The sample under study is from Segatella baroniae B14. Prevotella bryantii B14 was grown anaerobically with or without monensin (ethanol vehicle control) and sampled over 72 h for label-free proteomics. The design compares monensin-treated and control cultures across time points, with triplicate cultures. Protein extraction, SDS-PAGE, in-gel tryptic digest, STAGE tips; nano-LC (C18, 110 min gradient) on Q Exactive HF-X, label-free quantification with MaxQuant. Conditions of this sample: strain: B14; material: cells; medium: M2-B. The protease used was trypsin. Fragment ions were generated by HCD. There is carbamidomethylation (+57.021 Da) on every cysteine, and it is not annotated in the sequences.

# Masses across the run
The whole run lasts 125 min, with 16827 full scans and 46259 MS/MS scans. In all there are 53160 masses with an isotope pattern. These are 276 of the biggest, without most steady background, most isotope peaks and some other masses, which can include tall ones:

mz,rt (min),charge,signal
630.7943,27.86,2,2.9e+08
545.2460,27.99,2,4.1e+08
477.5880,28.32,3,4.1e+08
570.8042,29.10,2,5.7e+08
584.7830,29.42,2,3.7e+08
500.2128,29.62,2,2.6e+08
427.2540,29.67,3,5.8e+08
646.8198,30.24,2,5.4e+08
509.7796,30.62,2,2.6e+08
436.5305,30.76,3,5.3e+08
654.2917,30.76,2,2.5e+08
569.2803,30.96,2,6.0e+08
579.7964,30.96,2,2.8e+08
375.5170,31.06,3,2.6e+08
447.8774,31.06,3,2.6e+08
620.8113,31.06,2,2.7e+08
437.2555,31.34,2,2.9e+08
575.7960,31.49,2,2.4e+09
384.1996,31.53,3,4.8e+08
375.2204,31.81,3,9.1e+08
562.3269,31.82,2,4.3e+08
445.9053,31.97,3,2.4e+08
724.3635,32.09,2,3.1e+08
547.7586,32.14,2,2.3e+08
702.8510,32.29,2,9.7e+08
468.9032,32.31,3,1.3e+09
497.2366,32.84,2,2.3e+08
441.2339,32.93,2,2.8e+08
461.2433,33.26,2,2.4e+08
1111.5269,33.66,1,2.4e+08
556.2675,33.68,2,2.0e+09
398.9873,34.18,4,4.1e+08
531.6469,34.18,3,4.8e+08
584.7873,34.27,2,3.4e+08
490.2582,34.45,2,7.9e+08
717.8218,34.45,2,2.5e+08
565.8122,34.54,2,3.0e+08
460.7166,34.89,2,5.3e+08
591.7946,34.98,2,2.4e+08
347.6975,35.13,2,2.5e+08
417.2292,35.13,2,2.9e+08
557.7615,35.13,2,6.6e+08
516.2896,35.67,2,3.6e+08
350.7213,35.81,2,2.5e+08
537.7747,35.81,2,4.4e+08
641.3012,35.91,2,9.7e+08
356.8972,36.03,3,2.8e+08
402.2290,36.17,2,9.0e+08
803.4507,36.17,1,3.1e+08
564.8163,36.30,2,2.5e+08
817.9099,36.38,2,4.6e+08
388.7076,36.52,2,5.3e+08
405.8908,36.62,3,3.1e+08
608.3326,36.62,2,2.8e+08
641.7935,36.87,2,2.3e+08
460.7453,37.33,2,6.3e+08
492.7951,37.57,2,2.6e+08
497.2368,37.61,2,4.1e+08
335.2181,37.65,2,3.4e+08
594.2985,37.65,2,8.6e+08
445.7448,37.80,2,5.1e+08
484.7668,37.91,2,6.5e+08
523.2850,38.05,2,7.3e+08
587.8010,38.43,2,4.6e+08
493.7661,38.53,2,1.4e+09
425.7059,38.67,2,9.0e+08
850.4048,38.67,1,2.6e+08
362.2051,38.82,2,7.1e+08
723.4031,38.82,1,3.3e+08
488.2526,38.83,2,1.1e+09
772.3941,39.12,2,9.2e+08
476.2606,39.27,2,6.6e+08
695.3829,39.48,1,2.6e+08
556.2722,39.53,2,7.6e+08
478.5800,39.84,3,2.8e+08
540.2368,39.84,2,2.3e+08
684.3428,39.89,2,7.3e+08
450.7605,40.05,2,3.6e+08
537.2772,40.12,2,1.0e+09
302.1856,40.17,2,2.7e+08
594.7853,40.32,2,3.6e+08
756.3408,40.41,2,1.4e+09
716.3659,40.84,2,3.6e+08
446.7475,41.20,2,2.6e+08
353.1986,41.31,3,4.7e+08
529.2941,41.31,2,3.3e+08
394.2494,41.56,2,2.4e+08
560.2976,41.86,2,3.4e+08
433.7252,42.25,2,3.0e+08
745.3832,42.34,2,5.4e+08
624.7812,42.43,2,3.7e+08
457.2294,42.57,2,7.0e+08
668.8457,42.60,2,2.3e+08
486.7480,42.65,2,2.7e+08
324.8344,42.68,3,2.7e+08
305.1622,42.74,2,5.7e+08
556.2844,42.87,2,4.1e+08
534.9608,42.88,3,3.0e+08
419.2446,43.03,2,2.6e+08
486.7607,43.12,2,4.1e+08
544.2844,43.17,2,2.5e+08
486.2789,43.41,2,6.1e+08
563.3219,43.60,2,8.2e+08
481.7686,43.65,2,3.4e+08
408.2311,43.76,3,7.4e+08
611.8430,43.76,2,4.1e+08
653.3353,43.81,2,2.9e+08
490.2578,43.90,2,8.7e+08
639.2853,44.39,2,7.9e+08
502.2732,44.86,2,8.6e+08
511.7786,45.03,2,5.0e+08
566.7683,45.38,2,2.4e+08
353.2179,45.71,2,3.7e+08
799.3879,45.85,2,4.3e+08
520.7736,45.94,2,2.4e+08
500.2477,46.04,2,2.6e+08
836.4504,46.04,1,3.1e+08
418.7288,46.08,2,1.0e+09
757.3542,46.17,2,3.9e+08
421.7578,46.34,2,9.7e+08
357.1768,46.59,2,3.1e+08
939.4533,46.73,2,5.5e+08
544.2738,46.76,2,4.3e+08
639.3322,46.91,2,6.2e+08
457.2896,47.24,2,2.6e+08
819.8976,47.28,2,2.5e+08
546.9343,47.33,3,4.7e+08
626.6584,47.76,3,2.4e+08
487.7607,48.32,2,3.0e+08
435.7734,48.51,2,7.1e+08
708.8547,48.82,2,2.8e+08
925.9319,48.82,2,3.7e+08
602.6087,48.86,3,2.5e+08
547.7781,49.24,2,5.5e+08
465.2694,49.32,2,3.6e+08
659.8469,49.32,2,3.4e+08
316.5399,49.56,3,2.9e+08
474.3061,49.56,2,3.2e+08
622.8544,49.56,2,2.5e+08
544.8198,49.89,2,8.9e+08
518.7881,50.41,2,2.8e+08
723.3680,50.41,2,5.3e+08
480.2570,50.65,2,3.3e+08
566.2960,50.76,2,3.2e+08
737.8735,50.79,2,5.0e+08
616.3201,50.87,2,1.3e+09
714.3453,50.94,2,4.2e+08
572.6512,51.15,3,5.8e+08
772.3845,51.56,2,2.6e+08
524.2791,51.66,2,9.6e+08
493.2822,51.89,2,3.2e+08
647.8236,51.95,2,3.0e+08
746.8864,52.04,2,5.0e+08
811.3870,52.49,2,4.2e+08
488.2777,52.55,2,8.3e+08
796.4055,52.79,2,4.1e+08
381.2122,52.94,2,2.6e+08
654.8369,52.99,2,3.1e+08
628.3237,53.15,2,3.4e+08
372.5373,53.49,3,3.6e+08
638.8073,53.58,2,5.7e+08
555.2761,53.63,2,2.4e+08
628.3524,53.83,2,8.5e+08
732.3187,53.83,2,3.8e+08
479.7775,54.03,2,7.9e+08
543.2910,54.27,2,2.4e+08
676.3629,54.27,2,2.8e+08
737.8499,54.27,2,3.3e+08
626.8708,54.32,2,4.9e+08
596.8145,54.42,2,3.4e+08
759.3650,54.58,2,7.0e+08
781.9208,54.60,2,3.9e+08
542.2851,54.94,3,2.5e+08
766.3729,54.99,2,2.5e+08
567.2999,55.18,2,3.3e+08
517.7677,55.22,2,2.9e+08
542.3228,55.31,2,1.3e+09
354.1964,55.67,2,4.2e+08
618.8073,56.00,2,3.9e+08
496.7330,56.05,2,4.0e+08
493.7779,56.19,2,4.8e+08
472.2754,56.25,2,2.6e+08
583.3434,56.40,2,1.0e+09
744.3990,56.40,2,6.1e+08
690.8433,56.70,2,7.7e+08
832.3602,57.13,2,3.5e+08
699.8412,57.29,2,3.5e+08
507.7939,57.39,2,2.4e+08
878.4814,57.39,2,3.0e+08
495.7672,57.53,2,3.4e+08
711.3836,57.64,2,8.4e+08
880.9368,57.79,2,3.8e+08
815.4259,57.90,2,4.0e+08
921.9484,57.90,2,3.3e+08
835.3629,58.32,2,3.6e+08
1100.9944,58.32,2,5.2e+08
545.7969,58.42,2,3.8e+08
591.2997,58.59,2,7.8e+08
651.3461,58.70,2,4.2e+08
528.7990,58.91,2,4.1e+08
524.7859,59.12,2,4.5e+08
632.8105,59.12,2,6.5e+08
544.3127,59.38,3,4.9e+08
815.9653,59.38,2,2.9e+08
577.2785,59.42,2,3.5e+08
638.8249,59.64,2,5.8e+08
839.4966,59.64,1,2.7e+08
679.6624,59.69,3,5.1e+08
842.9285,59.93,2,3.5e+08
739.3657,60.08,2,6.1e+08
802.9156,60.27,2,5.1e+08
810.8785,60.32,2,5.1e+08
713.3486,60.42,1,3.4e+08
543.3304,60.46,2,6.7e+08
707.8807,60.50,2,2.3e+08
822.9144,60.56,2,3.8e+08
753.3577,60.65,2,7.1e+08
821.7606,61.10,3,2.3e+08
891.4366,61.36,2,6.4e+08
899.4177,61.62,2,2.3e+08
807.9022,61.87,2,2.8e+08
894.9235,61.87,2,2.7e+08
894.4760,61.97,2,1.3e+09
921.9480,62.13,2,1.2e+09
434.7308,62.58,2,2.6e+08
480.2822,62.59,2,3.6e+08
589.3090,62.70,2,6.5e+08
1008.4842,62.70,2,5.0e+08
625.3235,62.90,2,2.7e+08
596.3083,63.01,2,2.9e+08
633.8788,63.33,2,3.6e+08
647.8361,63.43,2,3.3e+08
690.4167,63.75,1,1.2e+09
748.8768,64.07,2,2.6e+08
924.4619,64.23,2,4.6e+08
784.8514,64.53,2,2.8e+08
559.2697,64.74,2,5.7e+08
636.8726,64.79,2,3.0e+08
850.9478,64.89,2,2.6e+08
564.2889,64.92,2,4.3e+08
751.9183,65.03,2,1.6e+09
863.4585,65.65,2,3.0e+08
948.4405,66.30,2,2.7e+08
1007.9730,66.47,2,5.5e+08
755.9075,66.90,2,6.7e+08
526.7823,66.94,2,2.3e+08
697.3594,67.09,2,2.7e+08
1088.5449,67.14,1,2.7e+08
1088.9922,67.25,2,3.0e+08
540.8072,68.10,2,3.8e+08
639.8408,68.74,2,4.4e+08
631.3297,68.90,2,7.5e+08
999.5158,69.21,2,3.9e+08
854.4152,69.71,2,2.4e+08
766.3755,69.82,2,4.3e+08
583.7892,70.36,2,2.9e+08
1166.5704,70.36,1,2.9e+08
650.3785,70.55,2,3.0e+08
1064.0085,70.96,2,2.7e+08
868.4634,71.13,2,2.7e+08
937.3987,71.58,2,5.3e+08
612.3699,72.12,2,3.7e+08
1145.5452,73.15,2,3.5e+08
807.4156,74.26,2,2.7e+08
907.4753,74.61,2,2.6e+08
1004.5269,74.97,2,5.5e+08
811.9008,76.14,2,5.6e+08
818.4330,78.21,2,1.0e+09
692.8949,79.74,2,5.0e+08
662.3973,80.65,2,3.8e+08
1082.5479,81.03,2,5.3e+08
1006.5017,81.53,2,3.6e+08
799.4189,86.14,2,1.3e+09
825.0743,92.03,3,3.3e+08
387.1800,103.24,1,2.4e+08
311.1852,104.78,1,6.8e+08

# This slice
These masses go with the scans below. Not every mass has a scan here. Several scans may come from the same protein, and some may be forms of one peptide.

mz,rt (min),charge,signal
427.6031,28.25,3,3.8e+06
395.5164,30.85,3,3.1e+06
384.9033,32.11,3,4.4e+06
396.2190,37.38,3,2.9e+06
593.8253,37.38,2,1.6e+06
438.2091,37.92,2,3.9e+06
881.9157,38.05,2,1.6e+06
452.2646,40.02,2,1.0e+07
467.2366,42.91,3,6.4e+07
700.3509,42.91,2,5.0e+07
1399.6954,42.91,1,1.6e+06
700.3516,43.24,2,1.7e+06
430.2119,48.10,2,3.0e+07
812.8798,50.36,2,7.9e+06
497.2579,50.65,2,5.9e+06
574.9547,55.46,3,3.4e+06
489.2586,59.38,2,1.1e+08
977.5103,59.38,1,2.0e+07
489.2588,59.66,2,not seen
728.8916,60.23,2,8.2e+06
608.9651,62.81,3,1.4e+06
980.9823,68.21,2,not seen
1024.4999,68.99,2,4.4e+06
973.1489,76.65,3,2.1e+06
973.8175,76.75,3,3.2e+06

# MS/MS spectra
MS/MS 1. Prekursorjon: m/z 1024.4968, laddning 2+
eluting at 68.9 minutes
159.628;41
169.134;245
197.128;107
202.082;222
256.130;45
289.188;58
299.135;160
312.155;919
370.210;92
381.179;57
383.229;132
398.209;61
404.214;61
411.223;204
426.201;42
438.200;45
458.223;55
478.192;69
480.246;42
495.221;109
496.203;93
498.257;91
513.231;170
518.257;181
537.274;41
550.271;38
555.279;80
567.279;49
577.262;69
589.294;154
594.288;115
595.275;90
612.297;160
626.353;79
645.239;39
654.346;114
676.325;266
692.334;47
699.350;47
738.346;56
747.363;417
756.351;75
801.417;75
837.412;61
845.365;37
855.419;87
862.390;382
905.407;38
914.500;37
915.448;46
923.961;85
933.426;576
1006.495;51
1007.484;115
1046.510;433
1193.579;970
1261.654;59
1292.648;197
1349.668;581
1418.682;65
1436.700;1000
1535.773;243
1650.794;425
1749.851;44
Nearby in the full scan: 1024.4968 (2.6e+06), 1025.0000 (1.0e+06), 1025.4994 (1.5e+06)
Match: SNPVDVSGVFLADASANDAAK
How sure: almost certain
Alternative assignments: nothing close
Protein: B-1,4-endoglucanase (PBR_0368, D8DY19, Segatella baroniae)
Assigned peaks: internal PV-CO at 169.134, internal PV at 197.128, b2 at 202.082, y3 at 289.188, b3 at 299.135, internal PVD at 312.155, b4-NH3 at 381.179, y4 at 404.214, internal PVDV at 411.223, internal NPVD at 426.201, b5-H2O at 495.221, b5-NH3 at 496.203, internal PVDVS at 498.257, b5 at 513.231, y5 at 518.257, internal PVDVSG at 555.279, y6 at 589.294, b6-H2O at 594.288, b6-NH3 at 595.275, b6 at 612.297, y7 at 676.325, b8-H2O at 738.346, y8 at 747.363, b8 at 756.351, b9-H2O at 837.412, y9-NH3 at 845.365, b9 at 855.419, y9 at 862.390, y19-NH3++ at 915.448, y19++ at 923.961, y10 at 933.426, y11 at 1046.510, y12 at 1193.579, y13 at 1292.648, y14 at 1349.668, y15-H2O at 1418.682, y15 at 1436.700, y16 at 1535.773, y17 at 1650.794, y18 at 1749.851

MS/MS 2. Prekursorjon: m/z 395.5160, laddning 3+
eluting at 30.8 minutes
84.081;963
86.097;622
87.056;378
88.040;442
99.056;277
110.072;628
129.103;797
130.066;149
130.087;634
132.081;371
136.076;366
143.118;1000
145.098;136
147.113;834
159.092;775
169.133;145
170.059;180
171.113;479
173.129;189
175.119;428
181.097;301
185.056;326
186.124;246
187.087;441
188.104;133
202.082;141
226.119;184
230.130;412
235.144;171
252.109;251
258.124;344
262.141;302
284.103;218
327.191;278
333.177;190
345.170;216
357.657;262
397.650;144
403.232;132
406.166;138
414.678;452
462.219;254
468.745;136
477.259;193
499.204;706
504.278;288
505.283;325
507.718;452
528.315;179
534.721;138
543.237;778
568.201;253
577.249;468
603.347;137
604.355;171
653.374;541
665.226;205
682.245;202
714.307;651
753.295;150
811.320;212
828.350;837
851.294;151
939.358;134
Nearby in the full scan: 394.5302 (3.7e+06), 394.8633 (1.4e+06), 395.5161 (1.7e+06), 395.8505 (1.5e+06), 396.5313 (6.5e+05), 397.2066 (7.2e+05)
Match: VAWNHDEADK
How sure: almost certain
Alternative assignments: nothing close
Protein: B-1,4-endoglucanase (PBR_0368, D8DY19, Segatella baroniae)
Assigned peaks: immonium K-NH3 at 84.081, immonium N at 87.056, immonium D at 88.040, immonium H at 110.072, y1-H2O at 129.103, y1-NH3 at 130.087, a2 at 143.118, y1 at 147.113, immonium W at 159.092, b2 at 171.113, internal AW-CO at 230.130, internal NH at 252.109, internal AW at 258.124, y2 at 262.141, y3 at 333.177, y6++ at 357.657, y7-NH3++ at 406.166, y7++ at 414.678, y4 at 462.219, y8-NH3++ at 499.204, y8++ at 507.718, y9-NH3++ at 534.721, y9++ at 543.237, y5 at 577.249, y6 at 714.307, y7-NH3 at 811.320, y7 at 828.350

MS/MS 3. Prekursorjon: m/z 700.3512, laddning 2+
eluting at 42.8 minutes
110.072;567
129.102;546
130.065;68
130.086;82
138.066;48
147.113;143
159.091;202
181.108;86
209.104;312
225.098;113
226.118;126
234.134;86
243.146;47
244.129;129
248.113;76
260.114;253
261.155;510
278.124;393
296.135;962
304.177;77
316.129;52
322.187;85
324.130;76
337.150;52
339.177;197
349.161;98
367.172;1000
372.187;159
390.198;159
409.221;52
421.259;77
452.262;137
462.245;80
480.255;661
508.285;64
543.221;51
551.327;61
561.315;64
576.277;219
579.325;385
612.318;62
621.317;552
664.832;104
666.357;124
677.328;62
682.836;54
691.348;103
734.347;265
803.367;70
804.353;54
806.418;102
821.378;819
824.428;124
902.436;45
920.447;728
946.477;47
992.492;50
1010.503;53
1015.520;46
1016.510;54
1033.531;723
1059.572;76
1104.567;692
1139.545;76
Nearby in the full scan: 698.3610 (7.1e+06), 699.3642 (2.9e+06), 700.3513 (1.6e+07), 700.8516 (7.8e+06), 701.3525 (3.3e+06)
Match: ASHALVSGTWENK
How sure: almost certain
Alternative assignments: nothing close
Protein: B-1,4-endoglucanase (PBR_0368, D8DY19, Segatella baroniae)
Assigned peaks: immonium H at 110.072, y1-H2O at 129.102, y1-NH3 at 130.086, y1 at 147.113, immonium W at 159.091, internal HA-CO at 181.108, internal HA at 209.104, internal SH at 225.098, y2-H2O at 243.146, y2-NH3 at 244.129, y2 at 261.155, b3-H2O at 278.124, b3 at 296.135, internal WE at 316.129, internal HAL at 322.187, a4 at 339.177, b4-H2O at 349.161, b4 at 367.172, y3-H2O at 372.187, y3 at 390.198, internal SHAL at 409.221, a5 at 452.262, b5-H2O at 462.245, b5 at 480.255, a6 at 551.327, b6-H2O at 561.315, y4 at 576.277, b6 at 579.325, y11-H2O++ at 612.318, y11++ at 621.317, y12++ at 664.832, b7 at 666.357, y5 at 677.328, p-H2O++ at 691.348, y6 at 734.347, y7-H2O at 803.367, y7-NH3 at 804.353, b9-H2O at 806.418, y7 at 821.378, b9 at 824.428, y8-H2O at 902.436, y8 at 920.447, b10-H2O at 992.492, b10 at 1010.503, y9-H2O at 1015.520, y9-NH3 at 1016.510, y9 at 1033.531, y10 at 1104.567, b11 at 1139.545

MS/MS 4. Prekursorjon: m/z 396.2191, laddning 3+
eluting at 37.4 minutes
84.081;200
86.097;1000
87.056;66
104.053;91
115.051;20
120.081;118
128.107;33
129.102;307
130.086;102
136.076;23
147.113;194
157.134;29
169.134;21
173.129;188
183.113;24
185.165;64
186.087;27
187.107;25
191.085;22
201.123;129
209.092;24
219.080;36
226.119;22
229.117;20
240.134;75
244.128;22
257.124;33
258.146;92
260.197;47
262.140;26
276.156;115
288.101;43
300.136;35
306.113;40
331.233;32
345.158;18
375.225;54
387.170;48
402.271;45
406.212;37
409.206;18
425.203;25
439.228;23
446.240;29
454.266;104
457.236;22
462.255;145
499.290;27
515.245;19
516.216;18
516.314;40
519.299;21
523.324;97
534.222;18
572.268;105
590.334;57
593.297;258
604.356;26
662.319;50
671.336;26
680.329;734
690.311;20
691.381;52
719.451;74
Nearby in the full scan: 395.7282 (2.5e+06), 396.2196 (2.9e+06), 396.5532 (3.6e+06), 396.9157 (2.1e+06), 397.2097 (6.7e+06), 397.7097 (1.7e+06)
Match: GGDKVDVNAAIK
How sure: almost certain
Alternative assignments: nothing close
Protein: N-acetylmuramoyl-L-alanine amidase (PBR_1647, D8DVN9, Segatella baroniae)
Assigned peaks: immonium K-NH3 at 84.081, immonium L/I at 86.097, a2 at 87.056, b2 at 115.051, y1-H2O at 129.102, y1-NH3 at 130.086, y1 at 147.113, internal NAA at 257.124, y2 at 260.197, y3 at 331.233, y4 at 402.271, b5-H2O at 439.228, b5 at 457.236, y5-NH3 at 499.290, y5 at 516.314, b6 at 572.268, b7 at 671.336
Probable co-eluting peptide: ISMSVEK [z=2] - b2 at 201.123, y2 at 276.156, y3 at 375.225, y4 at 462.255, y5 at 593.297, y6 at 680.329

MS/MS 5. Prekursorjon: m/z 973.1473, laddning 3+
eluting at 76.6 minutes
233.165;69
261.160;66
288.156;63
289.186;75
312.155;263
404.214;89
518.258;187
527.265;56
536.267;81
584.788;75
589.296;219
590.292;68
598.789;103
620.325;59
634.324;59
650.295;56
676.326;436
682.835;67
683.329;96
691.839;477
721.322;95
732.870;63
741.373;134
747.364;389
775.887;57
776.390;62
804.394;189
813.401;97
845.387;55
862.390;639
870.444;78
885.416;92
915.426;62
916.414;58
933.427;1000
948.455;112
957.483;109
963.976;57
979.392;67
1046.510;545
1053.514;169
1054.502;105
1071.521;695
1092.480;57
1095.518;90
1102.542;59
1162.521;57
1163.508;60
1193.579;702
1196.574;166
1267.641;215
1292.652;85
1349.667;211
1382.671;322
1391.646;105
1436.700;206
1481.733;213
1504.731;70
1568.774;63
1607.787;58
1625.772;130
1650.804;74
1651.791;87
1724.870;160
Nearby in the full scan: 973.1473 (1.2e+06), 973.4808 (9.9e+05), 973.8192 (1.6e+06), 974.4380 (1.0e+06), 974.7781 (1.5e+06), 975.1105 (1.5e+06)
Compared with scan 1, this peptide measures about 869.44 Da heavier. The peaks in common include scan 1's y9, y10, y11, y12, y13, y14, y15 and y17. Moved by the same mass: scan 1's b2 to 1071.521 (b10 here), b5 to 1382.671 (b13 here), b6 to 1481.733 (b14 here), b8 to 1625.772 (b16 here), b9 to 1724.870 (b17 here).
Match: SVTFNIAHSNPVDVSGVFLADASANDAAK
How sure: almost certain
Alternative assignments: nothing close
Protein: B-1,4-endoglucanase (PBR_0368, D8DY19, Segatella baroniae)
Assigned peaks: internal FL-CO at 233.165, internal FL at 261.160, b3 at 288.156, y3 at 289.186, internal PVD at 312.155, y4 at 404.214, y5 at 518.258, b10-H2O++ at 527.265, b10++ at 536.267, b11++ at 584.788, y6 at 589.296, b12++ at 634.324, y7 at 676.326, b13-H2O++ at 682.835, b13-NH3++ at 683.329, b13++ at 691.839, b14++ at 741.373, y8 at 747.364, b15-H2O++ at 775.887, b15-H2O++ isotope at 776.390, b16-H2O++ at 804.394, b16++ at 813.401, y9 at 862.390, b8 at 870.444, y10-H2O at 915.426, y10 at 933.427, b9 at 957.483, y11 at 1046.510, b10-H2O at 1053.514, b10-NH3 at 1054.502, b10 at 1071.521, y12 at 1193.579, b12 at 1267.641, y13 at 1292.652, y14 at 1349.667, b13 at 1382.671, y15 at 1436.700, b14 at 1481.733, b15 at 1568.774, b16-H2O at 1607.787, b16 at 1625.772, y17 at 1650.804, b17 at 1724.870

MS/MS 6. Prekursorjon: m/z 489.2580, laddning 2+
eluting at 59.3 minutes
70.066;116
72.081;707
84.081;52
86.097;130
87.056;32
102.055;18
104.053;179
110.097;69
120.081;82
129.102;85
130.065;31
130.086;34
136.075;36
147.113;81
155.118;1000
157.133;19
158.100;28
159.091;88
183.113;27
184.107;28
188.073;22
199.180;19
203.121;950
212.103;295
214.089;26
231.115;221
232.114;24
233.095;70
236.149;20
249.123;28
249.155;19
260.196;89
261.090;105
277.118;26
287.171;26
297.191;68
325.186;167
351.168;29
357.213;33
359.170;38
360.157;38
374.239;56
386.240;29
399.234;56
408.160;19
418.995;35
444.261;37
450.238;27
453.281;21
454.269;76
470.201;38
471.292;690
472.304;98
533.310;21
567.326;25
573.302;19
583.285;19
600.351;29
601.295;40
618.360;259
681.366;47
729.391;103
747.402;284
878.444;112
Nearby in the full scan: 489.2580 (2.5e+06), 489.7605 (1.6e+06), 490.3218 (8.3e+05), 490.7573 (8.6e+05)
Match: VMEFPNIK
How sure: almost certain
Alternative assignments: nothing close
Protein: B-1,4-endoglucanase (PBR_0368, D8DY19, Segatella baroniae)
Assigned peaks: immonium P at 70.066, immonium V at 72.081, immonium K-NH3 at 84.081, immonium L/I at 86.097, immonium N at 87.056, immonium E at 102.055, immonium M at 104.053, immonium F at 120.081, y1-H2O at 129.102, y1-NH3 at 130.086, y1 at 147.113, internal PN-CO at 184.107, a2 at 203.121, internal PN at 212.103, b2 at 231.115, internal ME-CO at 233.095, y4++ at 236.149, internal EF-CO at 249.123, y2 at 260.196, internal ME at 261.090, internal EF at 277.118, internal PNI at 325.186, y3-NH3 at 357.213, internal FPN at 359.170, b3 at 360.157, y3 at 374.239, internal MEF at 408.160, y4-H2O at 453.281, y4-NH3 at 454.269, y4 at 471.292, y5 at 618.360, y6-H2O at 729.391, y6 at 747.402, y7 at 878.444

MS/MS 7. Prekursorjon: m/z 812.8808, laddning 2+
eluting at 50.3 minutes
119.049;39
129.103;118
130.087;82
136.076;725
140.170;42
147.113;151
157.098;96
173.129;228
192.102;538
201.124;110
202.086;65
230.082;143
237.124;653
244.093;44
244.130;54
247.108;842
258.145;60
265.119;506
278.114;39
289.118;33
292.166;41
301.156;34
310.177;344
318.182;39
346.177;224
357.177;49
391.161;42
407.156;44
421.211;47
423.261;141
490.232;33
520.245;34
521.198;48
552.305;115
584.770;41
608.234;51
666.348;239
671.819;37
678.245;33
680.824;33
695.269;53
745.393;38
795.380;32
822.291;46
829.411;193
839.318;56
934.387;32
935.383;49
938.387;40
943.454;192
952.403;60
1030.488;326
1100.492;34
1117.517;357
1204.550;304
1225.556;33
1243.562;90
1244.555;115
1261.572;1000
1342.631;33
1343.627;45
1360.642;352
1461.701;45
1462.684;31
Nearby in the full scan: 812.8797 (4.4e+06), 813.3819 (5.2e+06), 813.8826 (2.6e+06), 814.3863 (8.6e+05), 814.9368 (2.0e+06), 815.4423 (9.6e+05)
Match: YTVGSSSNYNEIYK
How sure: almost certain
Alternative assignments: nothing close
Protein: N-acetylmuramoyl-L-alanine amidase (PBR_1647, D8DVN9, Segatella baroniae)
Assigned peaks: y1-H2O at 129.103, y1-NH3 at 130.087, immonium Y at 136.076, y1 at 147.113, internal VG at 157.098, internal TV-CO at 173.129, internal TV at 201.124, a2 at 237.124, internal NE at 244.093, internal VGS at 244.130, b2-H2O at 247.108, internal TVG at 258.145, b2 at 265.119, internal NY at 278.114, y2-H2O at 292.166, y2 at 310.177, b3-H2O at 346.177, internal NEI at 357.177, internal YNE at 407.156, b4 at 421.211, y3 at 423.261, b5-H2O at 490.232, internal YNEI at 520.245, internal NYNE at 521.198, y4 at 552.305, y5 at 666.348, y12-H2O++ at 671.819, y12++ at 680.824, y6 at 829.411, y7 at 943.454, y8 at 1030.488, y9-NH3 at 1100.492, y9 at 1117.517, y10 at 1204.550, y11-H2O at 1243.562, y11-NH3 at 1244.555, y11 at 1261.572, y12-H2O at 1342.631, y12-NH3 at 1343.627, y12 at 1360.642, y13 at 1461.701

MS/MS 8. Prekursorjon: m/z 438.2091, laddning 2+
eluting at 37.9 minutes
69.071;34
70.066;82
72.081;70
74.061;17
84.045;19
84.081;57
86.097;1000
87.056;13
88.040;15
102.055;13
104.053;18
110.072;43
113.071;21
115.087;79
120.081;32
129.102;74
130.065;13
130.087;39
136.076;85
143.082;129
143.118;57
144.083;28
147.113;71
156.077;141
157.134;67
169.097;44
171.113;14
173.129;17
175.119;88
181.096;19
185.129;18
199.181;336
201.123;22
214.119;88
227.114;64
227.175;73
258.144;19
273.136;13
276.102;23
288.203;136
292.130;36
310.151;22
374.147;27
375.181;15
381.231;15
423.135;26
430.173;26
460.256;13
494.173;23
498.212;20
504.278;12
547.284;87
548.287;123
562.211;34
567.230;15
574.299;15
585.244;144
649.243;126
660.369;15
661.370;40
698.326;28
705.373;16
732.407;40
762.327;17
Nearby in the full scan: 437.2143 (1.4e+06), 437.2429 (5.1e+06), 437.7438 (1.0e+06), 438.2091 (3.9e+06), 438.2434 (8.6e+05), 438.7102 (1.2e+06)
Match: ILSGMM[+15.9949]AH
How sure: more likely than not
Alternative assignments: ILSGM[+15.9949]MAH - less likely
Localization is not certain.
Protein: B-1,4-endoglucanase (PBR_0368, D8DY19, Segatella baroniae)
Assigned peaks (top candidate): immonium L/I at 86.097, immonium M at 104.053, immonium H at 110.072, y1 at 156.077, internal LS-CO at 173.129, a2 at 199.181, internal LS at 201.123, y2 at 227.114, b2 at 227.175, internal LSG at 258.144, internal SGM at 276.102, y3-CH4SO at 310.151, y3 at 374.147, internal SGMM[+15.9949] at 423.135, y5-CH4SO at 498.212, y5 at 562.211, y6-CH4SO at 585.244, y6 at 649.243, y7-CH4SO at 698.326, y7 at 762.327

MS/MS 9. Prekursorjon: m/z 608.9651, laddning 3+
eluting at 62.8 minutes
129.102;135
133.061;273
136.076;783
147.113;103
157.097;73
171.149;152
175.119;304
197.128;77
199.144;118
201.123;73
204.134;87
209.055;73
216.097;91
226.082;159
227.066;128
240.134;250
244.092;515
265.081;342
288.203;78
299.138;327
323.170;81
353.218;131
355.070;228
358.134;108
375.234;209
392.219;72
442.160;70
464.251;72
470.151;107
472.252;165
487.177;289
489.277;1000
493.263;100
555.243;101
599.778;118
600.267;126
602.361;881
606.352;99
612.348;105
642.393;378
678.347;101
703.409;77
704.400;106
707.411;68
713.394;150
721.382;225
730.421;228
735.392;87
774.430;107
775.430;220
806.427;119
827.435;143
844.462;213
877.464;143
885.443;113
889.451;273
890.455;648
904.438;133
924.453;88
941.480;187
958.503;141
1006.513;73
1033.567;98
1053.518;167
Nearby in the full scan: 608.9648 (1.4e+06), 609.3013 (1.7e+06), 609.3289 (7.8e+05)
Match: unknown

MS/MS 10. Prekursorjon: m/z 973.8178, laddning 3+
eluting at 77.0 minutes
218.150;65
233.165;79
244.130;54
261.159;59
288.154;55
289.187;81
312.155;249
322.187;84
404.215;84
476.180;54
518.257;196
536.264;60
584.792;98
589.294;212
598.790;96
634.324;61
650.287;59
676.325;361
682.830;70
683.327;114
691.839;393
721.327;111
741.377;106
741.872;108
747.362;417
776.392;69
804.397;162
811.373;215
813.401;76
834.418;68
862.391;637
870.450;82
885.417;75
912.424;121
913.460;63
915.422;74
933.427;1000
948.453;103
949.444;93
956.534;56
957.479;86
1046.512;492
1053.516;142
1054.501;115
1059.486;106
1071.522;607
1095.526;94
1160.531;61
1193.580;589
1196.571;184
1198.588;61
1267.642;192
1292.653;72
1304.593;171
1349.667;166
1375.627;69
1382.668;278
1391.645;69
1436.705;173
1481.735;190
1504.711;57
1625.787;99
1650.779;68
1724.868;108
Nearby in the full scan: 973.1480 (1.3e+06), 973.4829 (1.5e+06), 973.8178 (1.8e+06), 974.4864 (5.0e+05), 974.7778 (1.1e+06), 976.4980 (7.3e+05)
Match: SVTFNIAHSNPVDVSGVFLADASANDAAK isolated at M+2
How sure: almost certain
Alternative assignments: nothing close
Protein: B-1,4-endoglucanase (PBR_0368, D8DY19, Segatella baroniae)
Assigned peaks: y2 at 218.150, internal FL-CO at 233.165, internal VSG at 244.130, internal FL at 261.159, b3 at 288.154, y3 at 289.187, internal PVD at 312.155, internal IAH at 322.187, y4 at 404.215, y5 at 518.257, b10++ at 536.264, b11++ at 584.792, y6 at 589.294, b12++ at 634.324, y7 at 676.325, b13-H2O++ at 682.830, b13-NH3++ at 683.327, b13++ at 691.839, b14++ at 741.377, b14++ isotope at 741.872, y8 at 747.362, b16-H2O++ at 804.397, b16++ at 813.401, y9 at 862.391, b8 at 870.450, y10-H2O at 915.422, y10 at 933.427, b9 at 957.479, y11 at 1046.512, b10-H2O at 1053.516, b10-NH3 at 1054.501, b10 at 1071.522, y12 at 1193.580, b12 at 1267.642, y13 at 1292.653, y14 at 1349.667, b13 at 1382.668, y15 at 1436.705, b14 at 1481.735, b16 at 1625.787, b17 at 1724.868

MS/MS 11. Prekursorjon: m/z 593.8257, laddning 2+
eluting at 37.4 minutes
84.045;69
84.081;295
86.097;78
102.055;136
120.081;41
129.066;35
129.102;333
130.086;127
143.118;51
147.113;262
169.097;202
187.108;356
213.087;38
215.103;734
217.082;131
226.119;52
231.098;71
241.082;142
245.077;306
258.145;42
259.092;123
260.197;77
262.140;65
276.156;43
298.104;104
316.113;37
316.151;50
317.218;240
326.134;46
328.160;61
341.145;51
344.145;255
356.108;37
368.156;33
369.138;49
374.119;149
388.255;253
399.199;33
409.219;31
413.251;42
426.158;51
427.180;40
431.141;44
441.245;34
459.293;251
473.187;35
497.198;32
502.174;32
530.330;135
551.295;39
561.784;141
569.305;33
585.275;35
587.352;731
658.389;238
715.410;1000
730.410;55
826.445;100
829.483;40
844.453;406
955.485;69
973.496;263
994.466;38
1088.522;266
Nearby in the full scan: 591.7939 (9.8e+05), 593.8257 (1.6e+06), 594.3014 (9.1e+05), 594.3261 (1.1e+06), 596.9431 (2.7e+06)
Match: GGDKVDVNAAIK
How sure: highly likely
Alternative assignments: nothing close
Protein: N-acetylmuramoyl-L-alanine amidase (PBR_1647, D8DVN9, Segatella baroniae)
Assigned peaks: immonium K-NH3 at 84.081, immonium L/I at 86.097, y1-H2O at 129.102, y1-NH3 at 130.086, y1 at 147.113, y2 at 260.197, b4-NH3 at 341.145, y7 at 730.410, y8 at 829.483
Probable co-eluting peptide: VDEEGAGAAAGLK [z=2] - b2 at 215.103, y3 at 317.218, b3 at 344.145, y4 at 388.255, y5 at 459.293, b4 at 473.187, y6 at 530.330, y7 at 587.352, y8 at 658.389, y9 at 715.410, y10 at 844.453, y11 at 973.496, y12 at 1088.522

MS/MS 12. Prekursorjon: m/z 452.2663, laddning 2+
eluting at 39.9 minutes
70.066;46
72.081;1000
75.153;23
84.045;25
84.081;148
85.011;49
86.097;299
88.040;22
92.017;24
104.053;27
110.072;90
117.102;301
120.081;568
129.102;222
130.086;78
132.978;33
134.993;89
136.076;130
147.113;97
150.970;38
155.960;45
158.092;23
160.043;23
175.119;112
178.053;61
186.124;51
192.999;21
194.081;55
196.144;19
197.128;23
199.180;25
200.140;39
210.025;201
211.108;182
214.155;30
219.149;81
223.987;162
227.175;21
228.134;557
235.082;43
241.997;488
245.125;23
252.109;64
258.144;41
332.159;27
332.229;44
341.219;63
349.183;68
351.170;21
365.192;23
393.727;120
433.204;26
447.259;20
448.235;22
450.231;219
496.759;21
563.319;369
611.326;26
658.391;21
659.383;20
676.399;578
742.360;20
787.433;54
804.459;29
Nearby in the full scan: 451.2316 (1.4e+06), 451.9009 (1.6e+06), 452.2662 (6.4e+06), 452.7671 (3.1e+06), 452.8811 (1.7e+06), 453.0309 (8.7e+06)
Match: VQILTSSR
How sure: almost certain
Alternative assignments: nothing close
Protein: N-acetylmuramoyl-L-alanine amidase (PBR_1647, D8DVN9, Segatella baroniae)
Assigned peaks: immonium V at 72.081, immonium Q-NH3 at 84.045, immonium L/I at 86.097, y1-NH3 at 158.092, y1 at 175.119, internal IL-CO at 199.180, a2 at 200.140, b2-NH3 at 211.108, internal IL at 227.175, b2 at 228.134, y2-NH3 at 245.125, y3-NH3 at 332.159, b3 at 341.219, y3 at 349.183, y7-H2O++ at 393.727, y4-NH3 at 433.204, y4 at 450.231, y5 at 563.319, y6-H2O at 658.391, y6 at 676.399, y7-NH3 at 787.433, y7 at 804.459

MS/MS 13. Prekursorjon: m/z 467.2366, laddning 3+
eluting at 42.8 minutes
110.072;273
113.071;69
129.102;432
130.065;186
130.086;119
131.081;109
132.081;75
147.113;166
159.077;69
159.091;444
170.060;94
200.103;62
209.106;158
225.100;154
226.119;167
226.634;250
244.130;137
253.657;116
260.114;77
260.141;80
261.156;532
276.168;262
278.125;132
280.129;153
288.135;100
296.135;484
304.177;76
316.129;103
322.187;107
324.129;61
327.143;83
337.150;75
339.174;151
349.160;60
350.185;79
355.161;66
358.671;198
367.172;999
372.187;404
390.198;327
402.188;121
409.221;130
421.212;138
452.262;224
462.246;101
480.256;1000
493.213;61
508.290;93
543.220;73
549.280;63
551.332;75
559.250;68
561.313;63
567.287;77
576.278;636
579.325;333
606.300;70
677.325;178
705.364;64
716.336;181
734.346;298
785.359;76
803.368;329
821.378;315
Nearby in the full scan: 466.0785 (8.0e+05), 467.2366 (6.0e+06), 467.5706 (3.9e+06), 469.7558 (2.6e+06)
The same neutral mass as scan 3, in a different charge state and at about the same time. The peaks in common include that scan's b6, y1, y2, y3, y4, y5, y6 and y7.
Match: ASHALVSGTWENK
How sure: almost certain
Alternative assignments: nothing close
Protein: B-1,4-endoglucanase (PBR_0368, D8DY19, Segatella baroniae)
Assigned peaks: immonium H at 110.072, y1-H2O at 129.102, y1-NH3 at 130.086, y2++ at 131.081, y1 at 147.113, b2 at 159.077, immonium W at 159.091, y2-NH3 at 244.130, internal TW-CO at 260.141, y2 at 261.156, b3-H2O at 278.125, y4-NH3++ at 280.129, internal TW at 288.135, b3 at 296.135, internal WE at 316.129, internal HAL at 322.187, a4 at 339.174, b4-H2O at 349.160, y6-H2O++ at 358.671, b4 at 367.172, y3-H2O at 372.187, y3 at 390.198, y7-H2O++ at 402.188, internal SHAL at 409.221, a5 at 452.262, b5-H2O at 462.246, b5 at 480.256, a6 at 551.332, y4-NH3 at 559.250, b6-H2O at 561.313, y4 at 576.278, b6 at 579.325, y5 at 677.325, b8-H2O at 705.364, y6-H2O at 716.336, y6 at 734.346, y7-H2O at 803.368, y7 at 821.378

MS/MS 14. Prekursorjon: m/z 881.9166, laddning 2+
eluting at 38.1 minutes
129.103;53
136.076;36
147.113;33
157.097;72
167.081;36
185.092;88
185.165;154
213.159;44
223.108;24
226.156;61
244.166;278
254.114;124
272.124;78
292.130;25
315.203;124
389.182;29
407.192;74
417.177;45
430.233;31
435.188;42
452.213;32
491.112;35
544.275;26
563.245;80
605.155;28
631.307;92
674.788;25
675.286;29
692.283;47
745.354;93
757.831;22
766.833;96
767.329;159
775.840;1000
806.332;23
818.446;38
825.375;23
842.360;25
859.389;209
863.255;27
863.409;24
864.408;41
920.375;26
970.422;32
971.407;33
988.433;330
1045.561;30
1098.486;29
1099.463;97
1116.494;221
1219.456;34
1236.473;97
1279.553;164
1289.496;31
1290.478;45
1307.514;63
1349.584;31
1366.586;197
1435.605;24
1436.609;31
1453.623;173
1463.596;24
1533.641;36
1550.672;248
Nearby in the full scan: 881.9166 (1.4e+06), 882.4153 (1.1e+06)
Match: LVPSSYQENNSNDAPK
How sure: almost certain
Alternative assignments: nothing close
Protein: N-acetylmuramoyl-L-alanine amidase (PBR_1647, D8DVN9, Segatella baroniae)
Assigned peaks: y1-H2O at 129.103, immonium Y at 136.076, y1 at 147.113, internal PS-CO at 157.097, internal PS-H2O at 167.081, internal PS at 185.092, a2 at 185.165, b2 at 213.159, y2-H2O at 226.156, y2 at 244.166, internal PSS-H2O at 254.114, internal PSS at 272.124, internal YQ at 292.130, y3 at 315.203, y4 at 430.233, internal PSSY at 435.188, y5 at 544.275, internal PSSYQ at 563.245, y6 at 631.307, y12-H2O++ at 674.788, y12-NH3++ at 675.286, y7 at 745.354, y14-H2O++ at 766.833, y14-NH3++ at 767.329, y14++ at 775.840, y15++ at 825.375, y8-NH3 at 842.360, y8 at 859.389, y9-H2O at 970.422, y9-NH3 at 971.407, y9 at 988.433, y10-H2O at 1098.486, y10-NH3 at 1099.463, y10 at 1116.494, y11 at 1279.553, y12 at 1366.586, y13-H2O at 1435.605, y13-H2O isotope at 1436.609, y13 at 1453.623, y14-NH3 at 1533.641, y14 at 1550.672

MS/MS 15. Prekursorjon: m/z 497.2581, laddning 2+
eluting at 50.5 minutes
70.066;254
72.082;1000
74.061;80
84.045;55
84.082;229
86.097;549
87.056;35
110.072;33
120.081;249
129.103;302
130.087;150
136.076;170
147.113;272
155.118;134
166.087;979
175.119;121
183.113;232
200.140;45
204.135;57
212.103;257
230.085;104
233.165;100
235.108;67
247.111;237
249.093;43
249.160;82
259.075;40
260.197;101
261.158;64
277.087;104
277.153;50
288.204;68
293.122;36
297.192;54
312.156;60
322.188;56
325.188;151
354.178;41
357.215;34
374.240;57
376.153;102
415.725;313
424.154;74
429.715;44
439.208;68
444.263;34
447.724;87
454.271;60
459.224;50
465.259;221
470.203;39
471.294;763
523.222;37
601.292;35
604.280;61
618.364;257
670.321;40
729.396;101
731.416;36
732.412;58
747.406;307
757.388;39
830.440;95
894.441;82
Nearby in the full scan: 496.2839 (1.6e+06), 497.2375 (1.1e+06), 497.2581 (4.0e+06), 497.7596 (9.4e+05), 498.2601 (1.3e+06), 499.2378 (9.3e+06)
Compared with scan 6, the neutral mass is about 16.00 Da heavier. Shared peaks include that scan's y1, y2, y3, y4, y5 and y6. Shifted by that mass: that scan's b2 to 247.111, b3 to 376.153, y7 to 894.441.
Match: VM[+15.9949]EFPNIK
How sure: almost certain
Alternative assignments: nothing close
Protein: B-1,4-endoglucanase (PBR_0368, D8DY19, Segatella baroniae)
Assigned peaks: immonium P at 70.066, immonium V at 72.082, immonium E-H2O at 84.045, immonium K-NH3 at 84.082, immonium L/I at 86.097, immonium N at 87.056, immonium F at 120.081, y1-H2O at 129.103, y1-NH3 at 130.087, y1 at 147.113, b2-CH4SO at 183.113, internal PN at 212.103, b2 at 247.111, internal M[+15.9949]E-CO at 249.093, internal M[+15.9949]E-H2O at 259.075, y2 at 260.197, internal M[+15.9949]E at 277.087, b3-CH4SO at 312.156, internal PNI at 325.188, y3-NH3 at 357.215, y3 at 374.240, b3 at 376.153, y7-CH4SO++ at 415.725, internal M[+15.9949]EF at 424.154, y7-NH3++ at 439.208, y7++ at 447.724, y4-NH3 at 454.271, b4-CH4SO at 459.224, p-CH4SO++ at 465.259, y4 at 471.294, b4 at 523.222, y5 at 618.364, b6-CH4SO at 670.321, y6-H2O at 729.396, y6 at 747.406, y7-CH4SO at 830.440, y7 at 894.441

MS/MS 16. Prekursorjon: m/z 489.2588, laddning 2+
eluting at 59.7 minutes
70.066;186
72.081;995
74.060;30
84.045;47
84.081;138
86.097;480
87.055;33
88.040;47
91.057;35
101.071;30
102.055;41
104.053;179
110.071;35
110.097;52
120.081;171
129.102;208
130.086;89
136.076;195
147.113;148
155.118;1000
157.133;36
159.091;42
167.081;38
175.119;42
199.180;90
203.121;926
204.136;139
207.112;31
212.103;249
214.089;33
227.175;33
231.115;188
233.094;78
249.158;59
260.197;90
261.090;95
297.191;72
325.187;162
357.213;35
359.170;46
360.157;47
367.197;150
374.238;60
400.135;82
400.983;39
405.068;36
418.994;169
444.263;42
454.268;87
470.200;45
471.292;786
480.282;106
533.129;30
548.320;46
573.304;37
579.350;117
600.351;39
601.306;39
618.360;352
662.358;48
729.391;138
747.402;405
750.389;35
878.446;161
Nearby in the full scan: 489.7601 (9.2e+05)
Same precursor as scan 6 and at about the same time. Recurring here: scan 6's b3, y1, y2, y3, y4, y5, y6 and y7.
Match: VMEFPNIK
How sure: almost certain
Alternative assignments: nothing close
Protein: B-1,4-endoglucanase (PBR_0368, D8DY19, Segatella baroniae)
Assigned peaks: immonium P at 70.066, immonium V at 72.081, immonium E-H2O at 84.045, immonium K-NH3 at 84.081, immonium L/I at 86.097, immonium N at 87.055, immonium E at 102.055, immonium M at 104.053, immonium F at 120.081, y1-H2O at 129.102, y1-NH3 at 130.086, y1 at 147.113, a2 at 203.121, internal PN at 212.103, b2 at 231.115, internal ME-CO at 233.094, y2 at 260.197, internal ME at 261.090, internal PNI at 325.187, y3-NH3 at 357.213, internal FPN at 359.170, b3 at 360.157, y3 at 374.238, y4-NH3 at 454.268, y4 at 471.292, y5 at 618.360, y6-H2O at 729.391, y6 at 747.402, y7 at 878.446

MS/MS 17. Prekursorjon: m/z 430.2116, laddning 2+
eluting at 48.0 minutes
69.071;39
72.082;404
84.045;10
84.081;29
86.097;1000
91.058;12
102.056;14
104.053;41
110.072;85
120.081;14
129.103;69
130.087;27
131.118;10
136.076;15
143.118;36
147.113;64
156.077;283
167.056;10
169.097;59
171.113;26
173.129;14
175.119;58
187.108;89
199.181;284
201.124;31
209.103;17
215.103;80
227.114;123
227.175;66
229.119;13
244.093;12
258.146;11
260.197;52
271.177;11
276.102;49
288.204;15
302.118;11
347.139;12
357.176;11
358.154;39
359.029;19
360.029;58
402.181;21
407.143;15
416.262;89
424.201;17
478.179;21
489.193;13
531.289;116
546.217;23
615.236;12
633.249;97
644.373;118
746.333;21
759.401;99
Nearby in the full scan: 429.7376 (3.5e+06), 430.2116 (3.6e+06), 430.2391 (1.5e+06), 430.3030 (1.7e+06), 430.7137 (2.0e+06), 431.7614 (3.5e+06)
Match: ILSGMMAH
How sure: almost certain
Alternative assignments: nothing close
Protein: B-1,4-endoglucanase (PBR_0368, D8DY19, Segatella baroniae)
Assigned peaks: immonium L/I at 86.097, immonium M at 104.053, immonium H at 110.072, y1 at 156.077, internal LS-CO at 173.129, a2 at 199.181, internal LS at 201.124, y2-H2O at 209.103, y2 at 227.114, b2 at 227.175, internal LSG at 258.146, internal SGM at 276.102, y3 at 358.154, internal SGMM at 407.143, y4 at 489.193, y5 at 546.217, y6-H2O at 615.236, y6 at 633.249, y7 at 746.333

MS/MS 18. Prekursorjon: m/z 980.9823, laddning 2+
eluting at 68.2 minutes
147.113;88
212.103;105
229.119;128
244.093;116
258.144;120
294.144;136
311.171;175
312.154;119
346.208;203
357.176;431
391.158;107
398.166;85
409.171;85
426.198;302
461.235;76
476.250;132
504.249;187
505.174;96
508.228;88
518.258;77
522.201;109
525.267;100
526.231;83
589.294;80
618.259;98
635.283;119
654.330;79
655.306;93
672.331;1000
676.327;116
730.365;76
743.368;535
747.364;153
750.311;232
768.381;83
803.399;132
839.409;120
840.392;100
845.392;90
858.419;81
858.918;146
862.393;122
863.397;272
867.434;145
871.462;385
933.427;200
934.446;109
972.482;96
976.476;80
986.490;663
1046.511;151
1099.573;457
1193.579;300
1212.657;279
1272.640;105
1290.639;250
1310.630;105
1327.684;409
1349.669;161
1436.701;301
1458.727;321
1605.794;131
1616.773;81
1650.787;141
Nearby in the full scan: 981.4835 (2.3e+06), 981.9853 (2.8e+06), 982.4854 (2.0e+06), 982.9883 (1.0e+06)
Compared with scan 1, this peptide measures about 87.03 Da lighter. Recurring here: scan 1's y8, y9, y10, y11, y12, y14, y15 and y17. Moved by the same mass: that scan's b3 to 212.103 (b2 here), b5 to 426.198 (b4 here), b6 to 525.267 (b5 here), b9 to 768.381 (b8 here).
Match: NPVDVSGVFLADASANDAAK
How sure: almost certain
Alternative assignments: nothing close
Protein: B-1,4-endoglucanase (PBR_0368, D8DY19, Segatella baroniae)
Assigned peaks: y1 at 147.113, b2 at 212.103, b3-NH3 at 294.144, b3 at 311.171, internal PVD at 312.154, b4-NH3 at 409.171, b4 at 426.198, y5 at 518.258, b5 at 525.267, y6 at 589.294, y7 at 676.327, y8 at 747.364, b8 at 768.381, y9 at 862.393, y10 at 933.427, y11 at 1046.511, b11 at 1099.573, y12 at 1193.579, y14 at 1349.669, y15 at 1436.701, y17 at 1650.787

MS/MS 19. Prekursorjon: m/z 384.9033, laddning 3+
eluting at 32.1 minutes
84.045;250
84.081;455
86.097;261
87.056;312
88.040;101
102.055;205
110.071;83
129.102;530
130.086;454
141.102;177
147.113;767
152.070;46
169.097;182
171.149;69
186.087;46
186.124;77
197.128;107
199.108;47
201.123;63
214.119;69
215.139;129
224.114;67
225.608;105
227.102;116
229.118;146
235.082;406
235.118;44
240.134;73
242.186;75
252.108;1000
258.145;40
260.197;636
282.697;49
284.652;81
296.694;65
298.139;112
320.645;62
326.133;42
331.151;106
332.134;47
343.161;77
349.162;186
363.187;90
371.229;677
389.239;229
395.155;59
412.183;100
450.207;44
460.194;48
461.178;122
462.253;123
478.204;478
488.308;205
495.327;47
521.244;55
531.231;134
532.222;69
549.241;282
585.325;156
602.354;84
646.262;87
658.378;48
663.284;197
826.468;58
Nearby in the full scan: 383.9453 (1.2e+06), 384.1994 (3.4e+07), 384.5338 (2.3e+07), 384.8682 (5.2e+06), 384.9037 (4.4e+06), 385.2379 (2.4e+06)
Match: VVKPAPVVSEK
How sure: almost certain
Alternative assignments: nothing close
Protein: N-acetylmuramoyl-L-alanine amidase (PBR_1647, D8DVN9, Segatella baroniae)
Assigned peaks: immonium E-H2O at 84.045, immonium K-NH3 at 84.081, immonium E at 102.055, y1-H2O at 129.102, y1-NH3 at 130.086, y1 at 147.113, a2 at 171.149, y2-H2O at 258.145, b6++ at 296.694, y3 at 363.187, y4 at 462.253, b5 at 495.327, y6 at 658.378, y8 at 826.468
Probable co-eluting peptide: NHPEANVEIK [z=3] - b2 at 252.108, y2 at 260.197, b3 at 349.162, y3 at 389.239, b4 at 478.204, y4 at 488.308, b5 at 549.241, y5 at 602.354, b6 at 663.284

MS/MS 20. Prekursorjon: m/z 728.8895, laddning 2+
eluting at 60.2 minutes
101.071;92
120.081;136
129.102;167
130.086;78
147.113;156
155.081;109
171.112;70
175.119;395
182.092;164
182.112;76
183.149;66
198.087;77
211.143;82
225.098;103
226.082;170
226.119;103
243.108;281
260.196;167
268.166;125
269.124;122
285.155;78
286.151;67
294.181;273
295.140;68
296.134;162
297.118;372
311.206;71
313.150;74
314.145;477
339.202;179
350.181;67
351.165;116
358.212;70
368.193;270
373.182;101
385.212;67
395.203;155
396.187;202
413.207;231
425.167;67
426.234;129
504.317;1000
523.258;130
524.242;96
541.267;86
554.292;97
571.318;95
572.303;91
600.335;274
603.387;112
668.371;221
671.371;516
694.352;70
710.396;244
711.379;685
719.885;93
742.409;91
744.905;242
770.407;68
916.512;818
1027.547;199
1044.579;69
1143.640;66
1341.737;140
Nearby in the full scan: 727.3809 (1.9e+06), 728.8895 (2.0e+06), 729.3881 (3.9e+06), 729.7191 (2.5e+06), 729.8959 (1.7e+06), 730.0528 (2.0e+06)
Match: QNAVQPSEVPIFK
How sure: almost certain
Alternative assignments: nothing close
Protein: N-acetylmuramoyl-L-alanine amidase (PBR_1647, D8DVN9, Segatella baroniae)
Assigned peaks: a1 at 101.071, immonium F at 120.081, y1-H2O at 129.102, y1-NH3 at 130.086, y1 at 147.113, internal AV at 171.112, internal PI-CO at 183.149, internal PI at 211.143, b2-H2O at 225.098, b2-NH3 at 226.082, internal QP at 226.119, b2 at 243.108, internal NAV at 285.155, a3 at 286.151, y2 at 294.181, internal QPS-H2O at 295.140, b3-H2O at 296.134, b3-NH3 at 297.118, internal QPS at 313.150, b3 at 314.145, internal PIF at 358.212, b4-H2O at 395.203, b4-NH3 at 396.187, y4 at 504.317, b5-H2O at 523.258, b5-NH3 at 524.242, b5 at 541.267, y5 at 603.387, p-H2O++ at 719.885, y8 at 916.512, y9-NH3 at 1027.547, y9 at 1044.579, y10 at 1143.640

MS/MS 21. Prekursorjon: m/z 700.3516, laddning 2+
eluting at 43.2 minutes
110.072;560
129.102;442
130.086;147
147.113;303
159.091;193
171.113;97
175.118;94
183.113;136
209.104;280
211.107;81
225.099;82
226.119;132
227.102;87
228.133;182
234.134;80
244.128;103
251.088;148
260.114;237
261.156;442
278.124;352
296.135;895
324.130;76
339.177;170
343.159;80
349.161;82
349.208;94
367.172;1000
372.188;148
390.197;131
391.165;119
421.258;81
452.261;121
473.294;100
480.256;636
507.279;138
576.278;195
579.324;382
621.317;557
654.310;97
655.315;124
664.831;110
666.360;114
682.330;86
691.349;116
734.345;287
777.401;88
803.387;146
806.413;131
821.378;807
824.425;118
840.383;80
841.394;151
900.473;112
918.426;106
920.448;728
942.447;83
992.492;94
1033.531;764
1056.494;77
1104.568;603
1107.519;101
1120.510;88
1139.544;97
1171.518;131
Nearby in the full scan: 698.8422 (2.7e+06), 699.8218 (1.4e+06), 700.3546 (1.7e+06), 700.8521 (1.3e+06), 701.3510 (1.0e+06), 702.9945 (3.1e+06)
The same neutral mass as scan 13, at another charge and at about the same time. The peaks in common include scan 13's b5, b6, y1, y2, y3, y4, y6 and y7.
Match: ASHALVSGTWENK
How sure: almost certain
Alternative assignments: nothing close
Protein: B-1,4-endoglucanase (PBR_0368, D8DY19, Segatella baroniae)
Assigned peaks: immonium H at 110.072, y1-H2O at 129.102, y1-NH3 at 130.086, y1 at 147.113, immonium W at 159.091, internal HA at 209.104, internal SH at 225.099, y2-NH3 at 244.128, y2 at 261.156, b3-H2O at 278.124, b3 at 296.135, a4 at 339.177, b4-H2O at 349.161, b4 at 367.172, y3-H2O at 372.188, y3 at 390.197, internal HALV at 421.258, a5 at 452.261, b5 at 480.256, y4 at 576.278, b6 at 579.324, y11++ at 621.317, y12++ at 664.831, b7 at 666.360, p-H2O++ at 691.349, y6 at 734.345, b9-H2O at 806.413, y7 at 821.378, b9 at 824.425, y8 at 920.448, b10-H2O at 992.492, y9 at 1033.531, y10 at 1104.568, b11 at 1139.544

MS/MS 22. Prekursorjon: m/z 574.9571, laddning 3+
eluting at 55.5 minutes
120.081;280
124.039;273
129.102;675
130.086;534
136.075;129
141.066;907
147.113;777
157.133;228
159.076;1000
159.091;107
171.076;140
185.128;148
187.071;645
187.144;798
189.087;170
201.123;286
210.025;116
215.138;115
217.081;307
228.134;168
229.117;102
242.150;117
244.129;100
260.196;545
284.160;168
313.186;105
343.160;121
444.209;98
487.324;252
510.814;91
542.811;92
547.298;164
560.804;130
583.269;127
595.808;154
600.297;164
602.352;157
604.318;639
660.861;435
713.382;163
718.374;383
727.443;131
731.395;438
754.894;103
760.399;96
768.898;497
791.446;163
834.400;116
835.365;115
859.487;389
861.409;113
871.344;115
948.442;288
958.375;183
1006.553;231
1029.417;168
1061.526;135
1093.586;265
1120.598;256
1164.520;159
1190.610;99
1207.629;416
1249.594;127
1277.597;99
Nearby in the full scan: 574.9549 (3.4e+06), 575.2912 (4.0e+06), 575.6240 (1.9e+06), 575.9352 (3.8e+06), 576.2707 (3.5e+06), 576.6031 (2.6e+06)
Match: GETDINSFKEDNLIK
How sure: almost certain
Alternative assignments: nothing close
Protein: N-acetylmuramoyl-L-alanine amidase (PBR_1647, D8DVN9, Segatella baroniae)
Assigned peaks: immonium F at 120.081, y1-H2O at 129.102, y1-NH3 at 130.086, y1 at 147.113, a2 at 159.076, b2 at 187.071, y3++ at 187.144, internal TD-CO at 189.087, internal DI-CO at 201.123, internal TD at 217.081, internal IN at 228.134, internal DI at 229.117, y2 at 260.196, internal DIN at 343.160, internal TDIN at 444.209, y4 at 487.324, y9++ at 547.298, y10-NH3++ at 595.808, y5 at 602.352, y10++ at 604.318, y11++ at 660.861, y6-H2O at 713.382, y12++ at 718.374, y6 at 731.395, y13++ at 768.898, y7 at 859.487, y8 at 1006.553, y9 at 1093.586, y10-NH3 at 1190.610, y10 at 1207.629

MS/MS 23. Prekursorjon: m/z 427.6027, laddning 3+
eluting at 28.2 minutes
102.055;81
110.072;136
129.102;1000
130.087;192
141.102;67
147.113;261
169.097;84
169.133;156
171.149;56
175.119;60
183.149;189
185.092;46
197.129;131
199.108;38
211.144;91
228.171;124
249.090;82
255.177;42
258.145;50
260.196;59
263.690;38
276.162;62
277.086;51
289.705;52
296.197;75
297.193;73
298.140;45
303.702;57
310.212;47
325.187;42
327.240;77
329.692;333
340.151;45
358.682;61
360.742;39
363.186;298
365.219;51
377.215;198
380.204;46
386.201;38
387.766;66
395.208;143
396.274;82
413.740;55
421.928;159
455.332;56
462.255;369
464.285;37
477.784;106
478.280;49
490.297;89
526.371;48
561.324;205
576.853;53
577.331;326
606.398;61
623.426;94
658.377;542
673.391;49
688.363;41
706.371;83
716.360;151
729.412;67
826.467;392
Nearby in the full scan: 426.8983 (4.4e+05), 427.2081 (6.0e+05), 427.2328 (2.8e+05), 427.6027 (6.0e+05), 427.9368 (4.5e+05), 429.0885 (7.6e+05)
Compared with scan 19, this peptide measures about 128.10 Da heavier. The peaks in common include scan 19's y1, y3, y4, y6 and y8. Moved by the same mass, divided by the ion's charge: scan 19's b5 to 623.426 (b6 here), b6++ to 360.742 (b7++ here).
Match: KVVKPAPVVSEK
How sure: almost certain
Alternative assignments: nothing close
Protein: N-acetylmuramoyl-L-alanine amidase (PBR_1647, D8DVN9, Segatella baroniae)
Assigned peaks: immonium E at 102.055, y1-H2O at 129.102, y1-NH3 at 130.087, internal PA-CO at 141.102, y1 at 147.113, internal PA at 169.097, internal PV-CO at 169.133, internal PV at 197.129, b2-NH3 at 211.144, b2 at 228.171, y2-H2O at 258.145, internal PVV at 296.197, internal KPA at 297.193, b6-NH3++ at 303.702, b3-NH3 at 310.212, b3 at 327.240, y6++ at 329.692, b7++ at 360.742, y3 at 363.186, internal PAPV at 365.219, y8++ at 413.740, p-NH3+++ at 421.928, b4 at 455.332, y4 at 462.255, internal PAPVV at 464.285, y9++ at 477.784, y5 at 561.324, y11++ at 576.853, b6-NH3 at 606.398, b6 at 623.426, y6 at 658.377, y7 at 729.412, y8 at 826.467
Probable co-eluting peptide: M[+15.9949]ESITTR [z=2] - y1 at 175.119, b2 at 277.086, y3 at 377.215, y4 at 490.297, y5 at 577.331, y6 at 706.371

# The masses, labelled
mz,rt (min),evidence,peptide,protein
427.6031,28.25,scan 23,KVVKPAPVVSEK,N-acetylmuramoyl-L-alanine amidase (D8DVN9)
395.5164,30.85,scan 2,VAWNHDEADK,"B-1,4-endoglucanase (D8DY19)"
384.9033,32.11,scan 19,VVKPAPVVSEK,N-acetylmuramoyl-L-alanine amidase (D8DVN9)
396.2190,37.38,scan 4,GGDKVDVNAAIK,N-acetylmuramoyl-L-alanine amidase (D8DVN9)
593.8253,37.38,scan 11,GGDKVDVNAAIK,N-acetylmuramoyl-L-alanine amidase (D8DVN9)
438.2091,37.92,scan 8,ILSGMM[+15.9949]AH (site uncertain),"B-1,4-endoglucanase (D8DY19)"
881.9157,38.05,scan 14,LVPSSYQENNSNDAPK,N-acetylmuramoyl-L-alanine amidase (D8DVN9)
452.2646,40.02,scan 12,VQILTSSR,N-acetylmuramoyl-L-alanine amidase (D8DVN9)
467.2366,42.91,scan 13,ASHALVSGTWENK,"B-1,4-endoglucanase (D8DY19)"
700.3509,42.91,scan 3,ASHALVSGTWENK,"B-1,4-endoglucanase (D8DY19)"
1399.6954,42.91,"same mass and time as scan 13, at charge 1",ASHALVSGTWENK,"B-1,4-endoglucanase (D8DY19)"
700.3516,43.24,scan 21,ASHALVSGTWENK,"B-1,4-endoglucanase (D8DY19)"
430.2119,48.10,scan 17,ILSGMMAH,"B-1,4-endoglucanase (D8DY19)"
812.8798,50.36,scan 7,YTVGSSSNYNEIYK,N-acetylmuramoyl-L-alanine amidase (D8DVN9)
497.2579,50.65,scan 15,VM[+15.9949]EFPNIK,"B-1,4-endoglucanase (D8DY19)"
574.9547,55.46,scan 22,GETDINSFKEDNLIK,N-acetylmuramoyl-L-alanine amidase (D8DVN9)
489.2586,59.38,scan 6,VMEFPNIK,"B-1,4-endoglucanase (D8DY19)"
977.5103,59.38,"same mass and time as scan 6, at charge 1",VMEFPNIK,"B-1,4-endoglucanase (D8DY19)"
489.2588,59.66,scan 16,VMEFPNIK,"B-1,4-endoglucanase (D8DY19)"
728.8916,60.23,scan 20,QNAVQPSEVPIFK,N-acetylmuramoyl-L-alanine amidase (D8DVN9)
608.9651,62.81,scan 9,unlabelled,-
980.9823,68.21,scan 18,NPVDVSGVFLADASANDAAK,"B-1,4-endoglucanase (D8DY19)"
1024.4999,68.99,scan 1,SNPVDVSGVFLADASANDAAK,"B-1,4-endoglucanase (D8DY19)"
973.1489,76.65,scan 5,SVTFNIAHSNPVDVSGVFLADASANDAAK,"B-1,4-endoglucanase (D8DY19)"
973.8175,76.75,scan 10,SVTFNIAHSNPVDVSGVFLADASANDAAK isolated at M+2,"B-1,4-endoglucanase (D8DY19)"

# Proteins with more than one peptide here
- Scans 1, 2, 3, 5, 6, 8, 10, 13, 15, 16, 17, 18 and 21: 7 peptides of B-1,4-endoglucanase (PBR_0368, D8DY19, Segatella baroniae). These scans cover residues 40-47, 77-105, 119-136 and 218-230 of its 776 residues.
- Scans 4, 7, 11, 12, 14, 19, 20, 22 and 23: 8 peptides of N-acetylmuramoyl-L-alanine amidase (PBR_1647, D8DVN9, Segatella baroniae). These scans cover residues 274-289, 293-325, 336-364 and 383-394 of its 402 residues.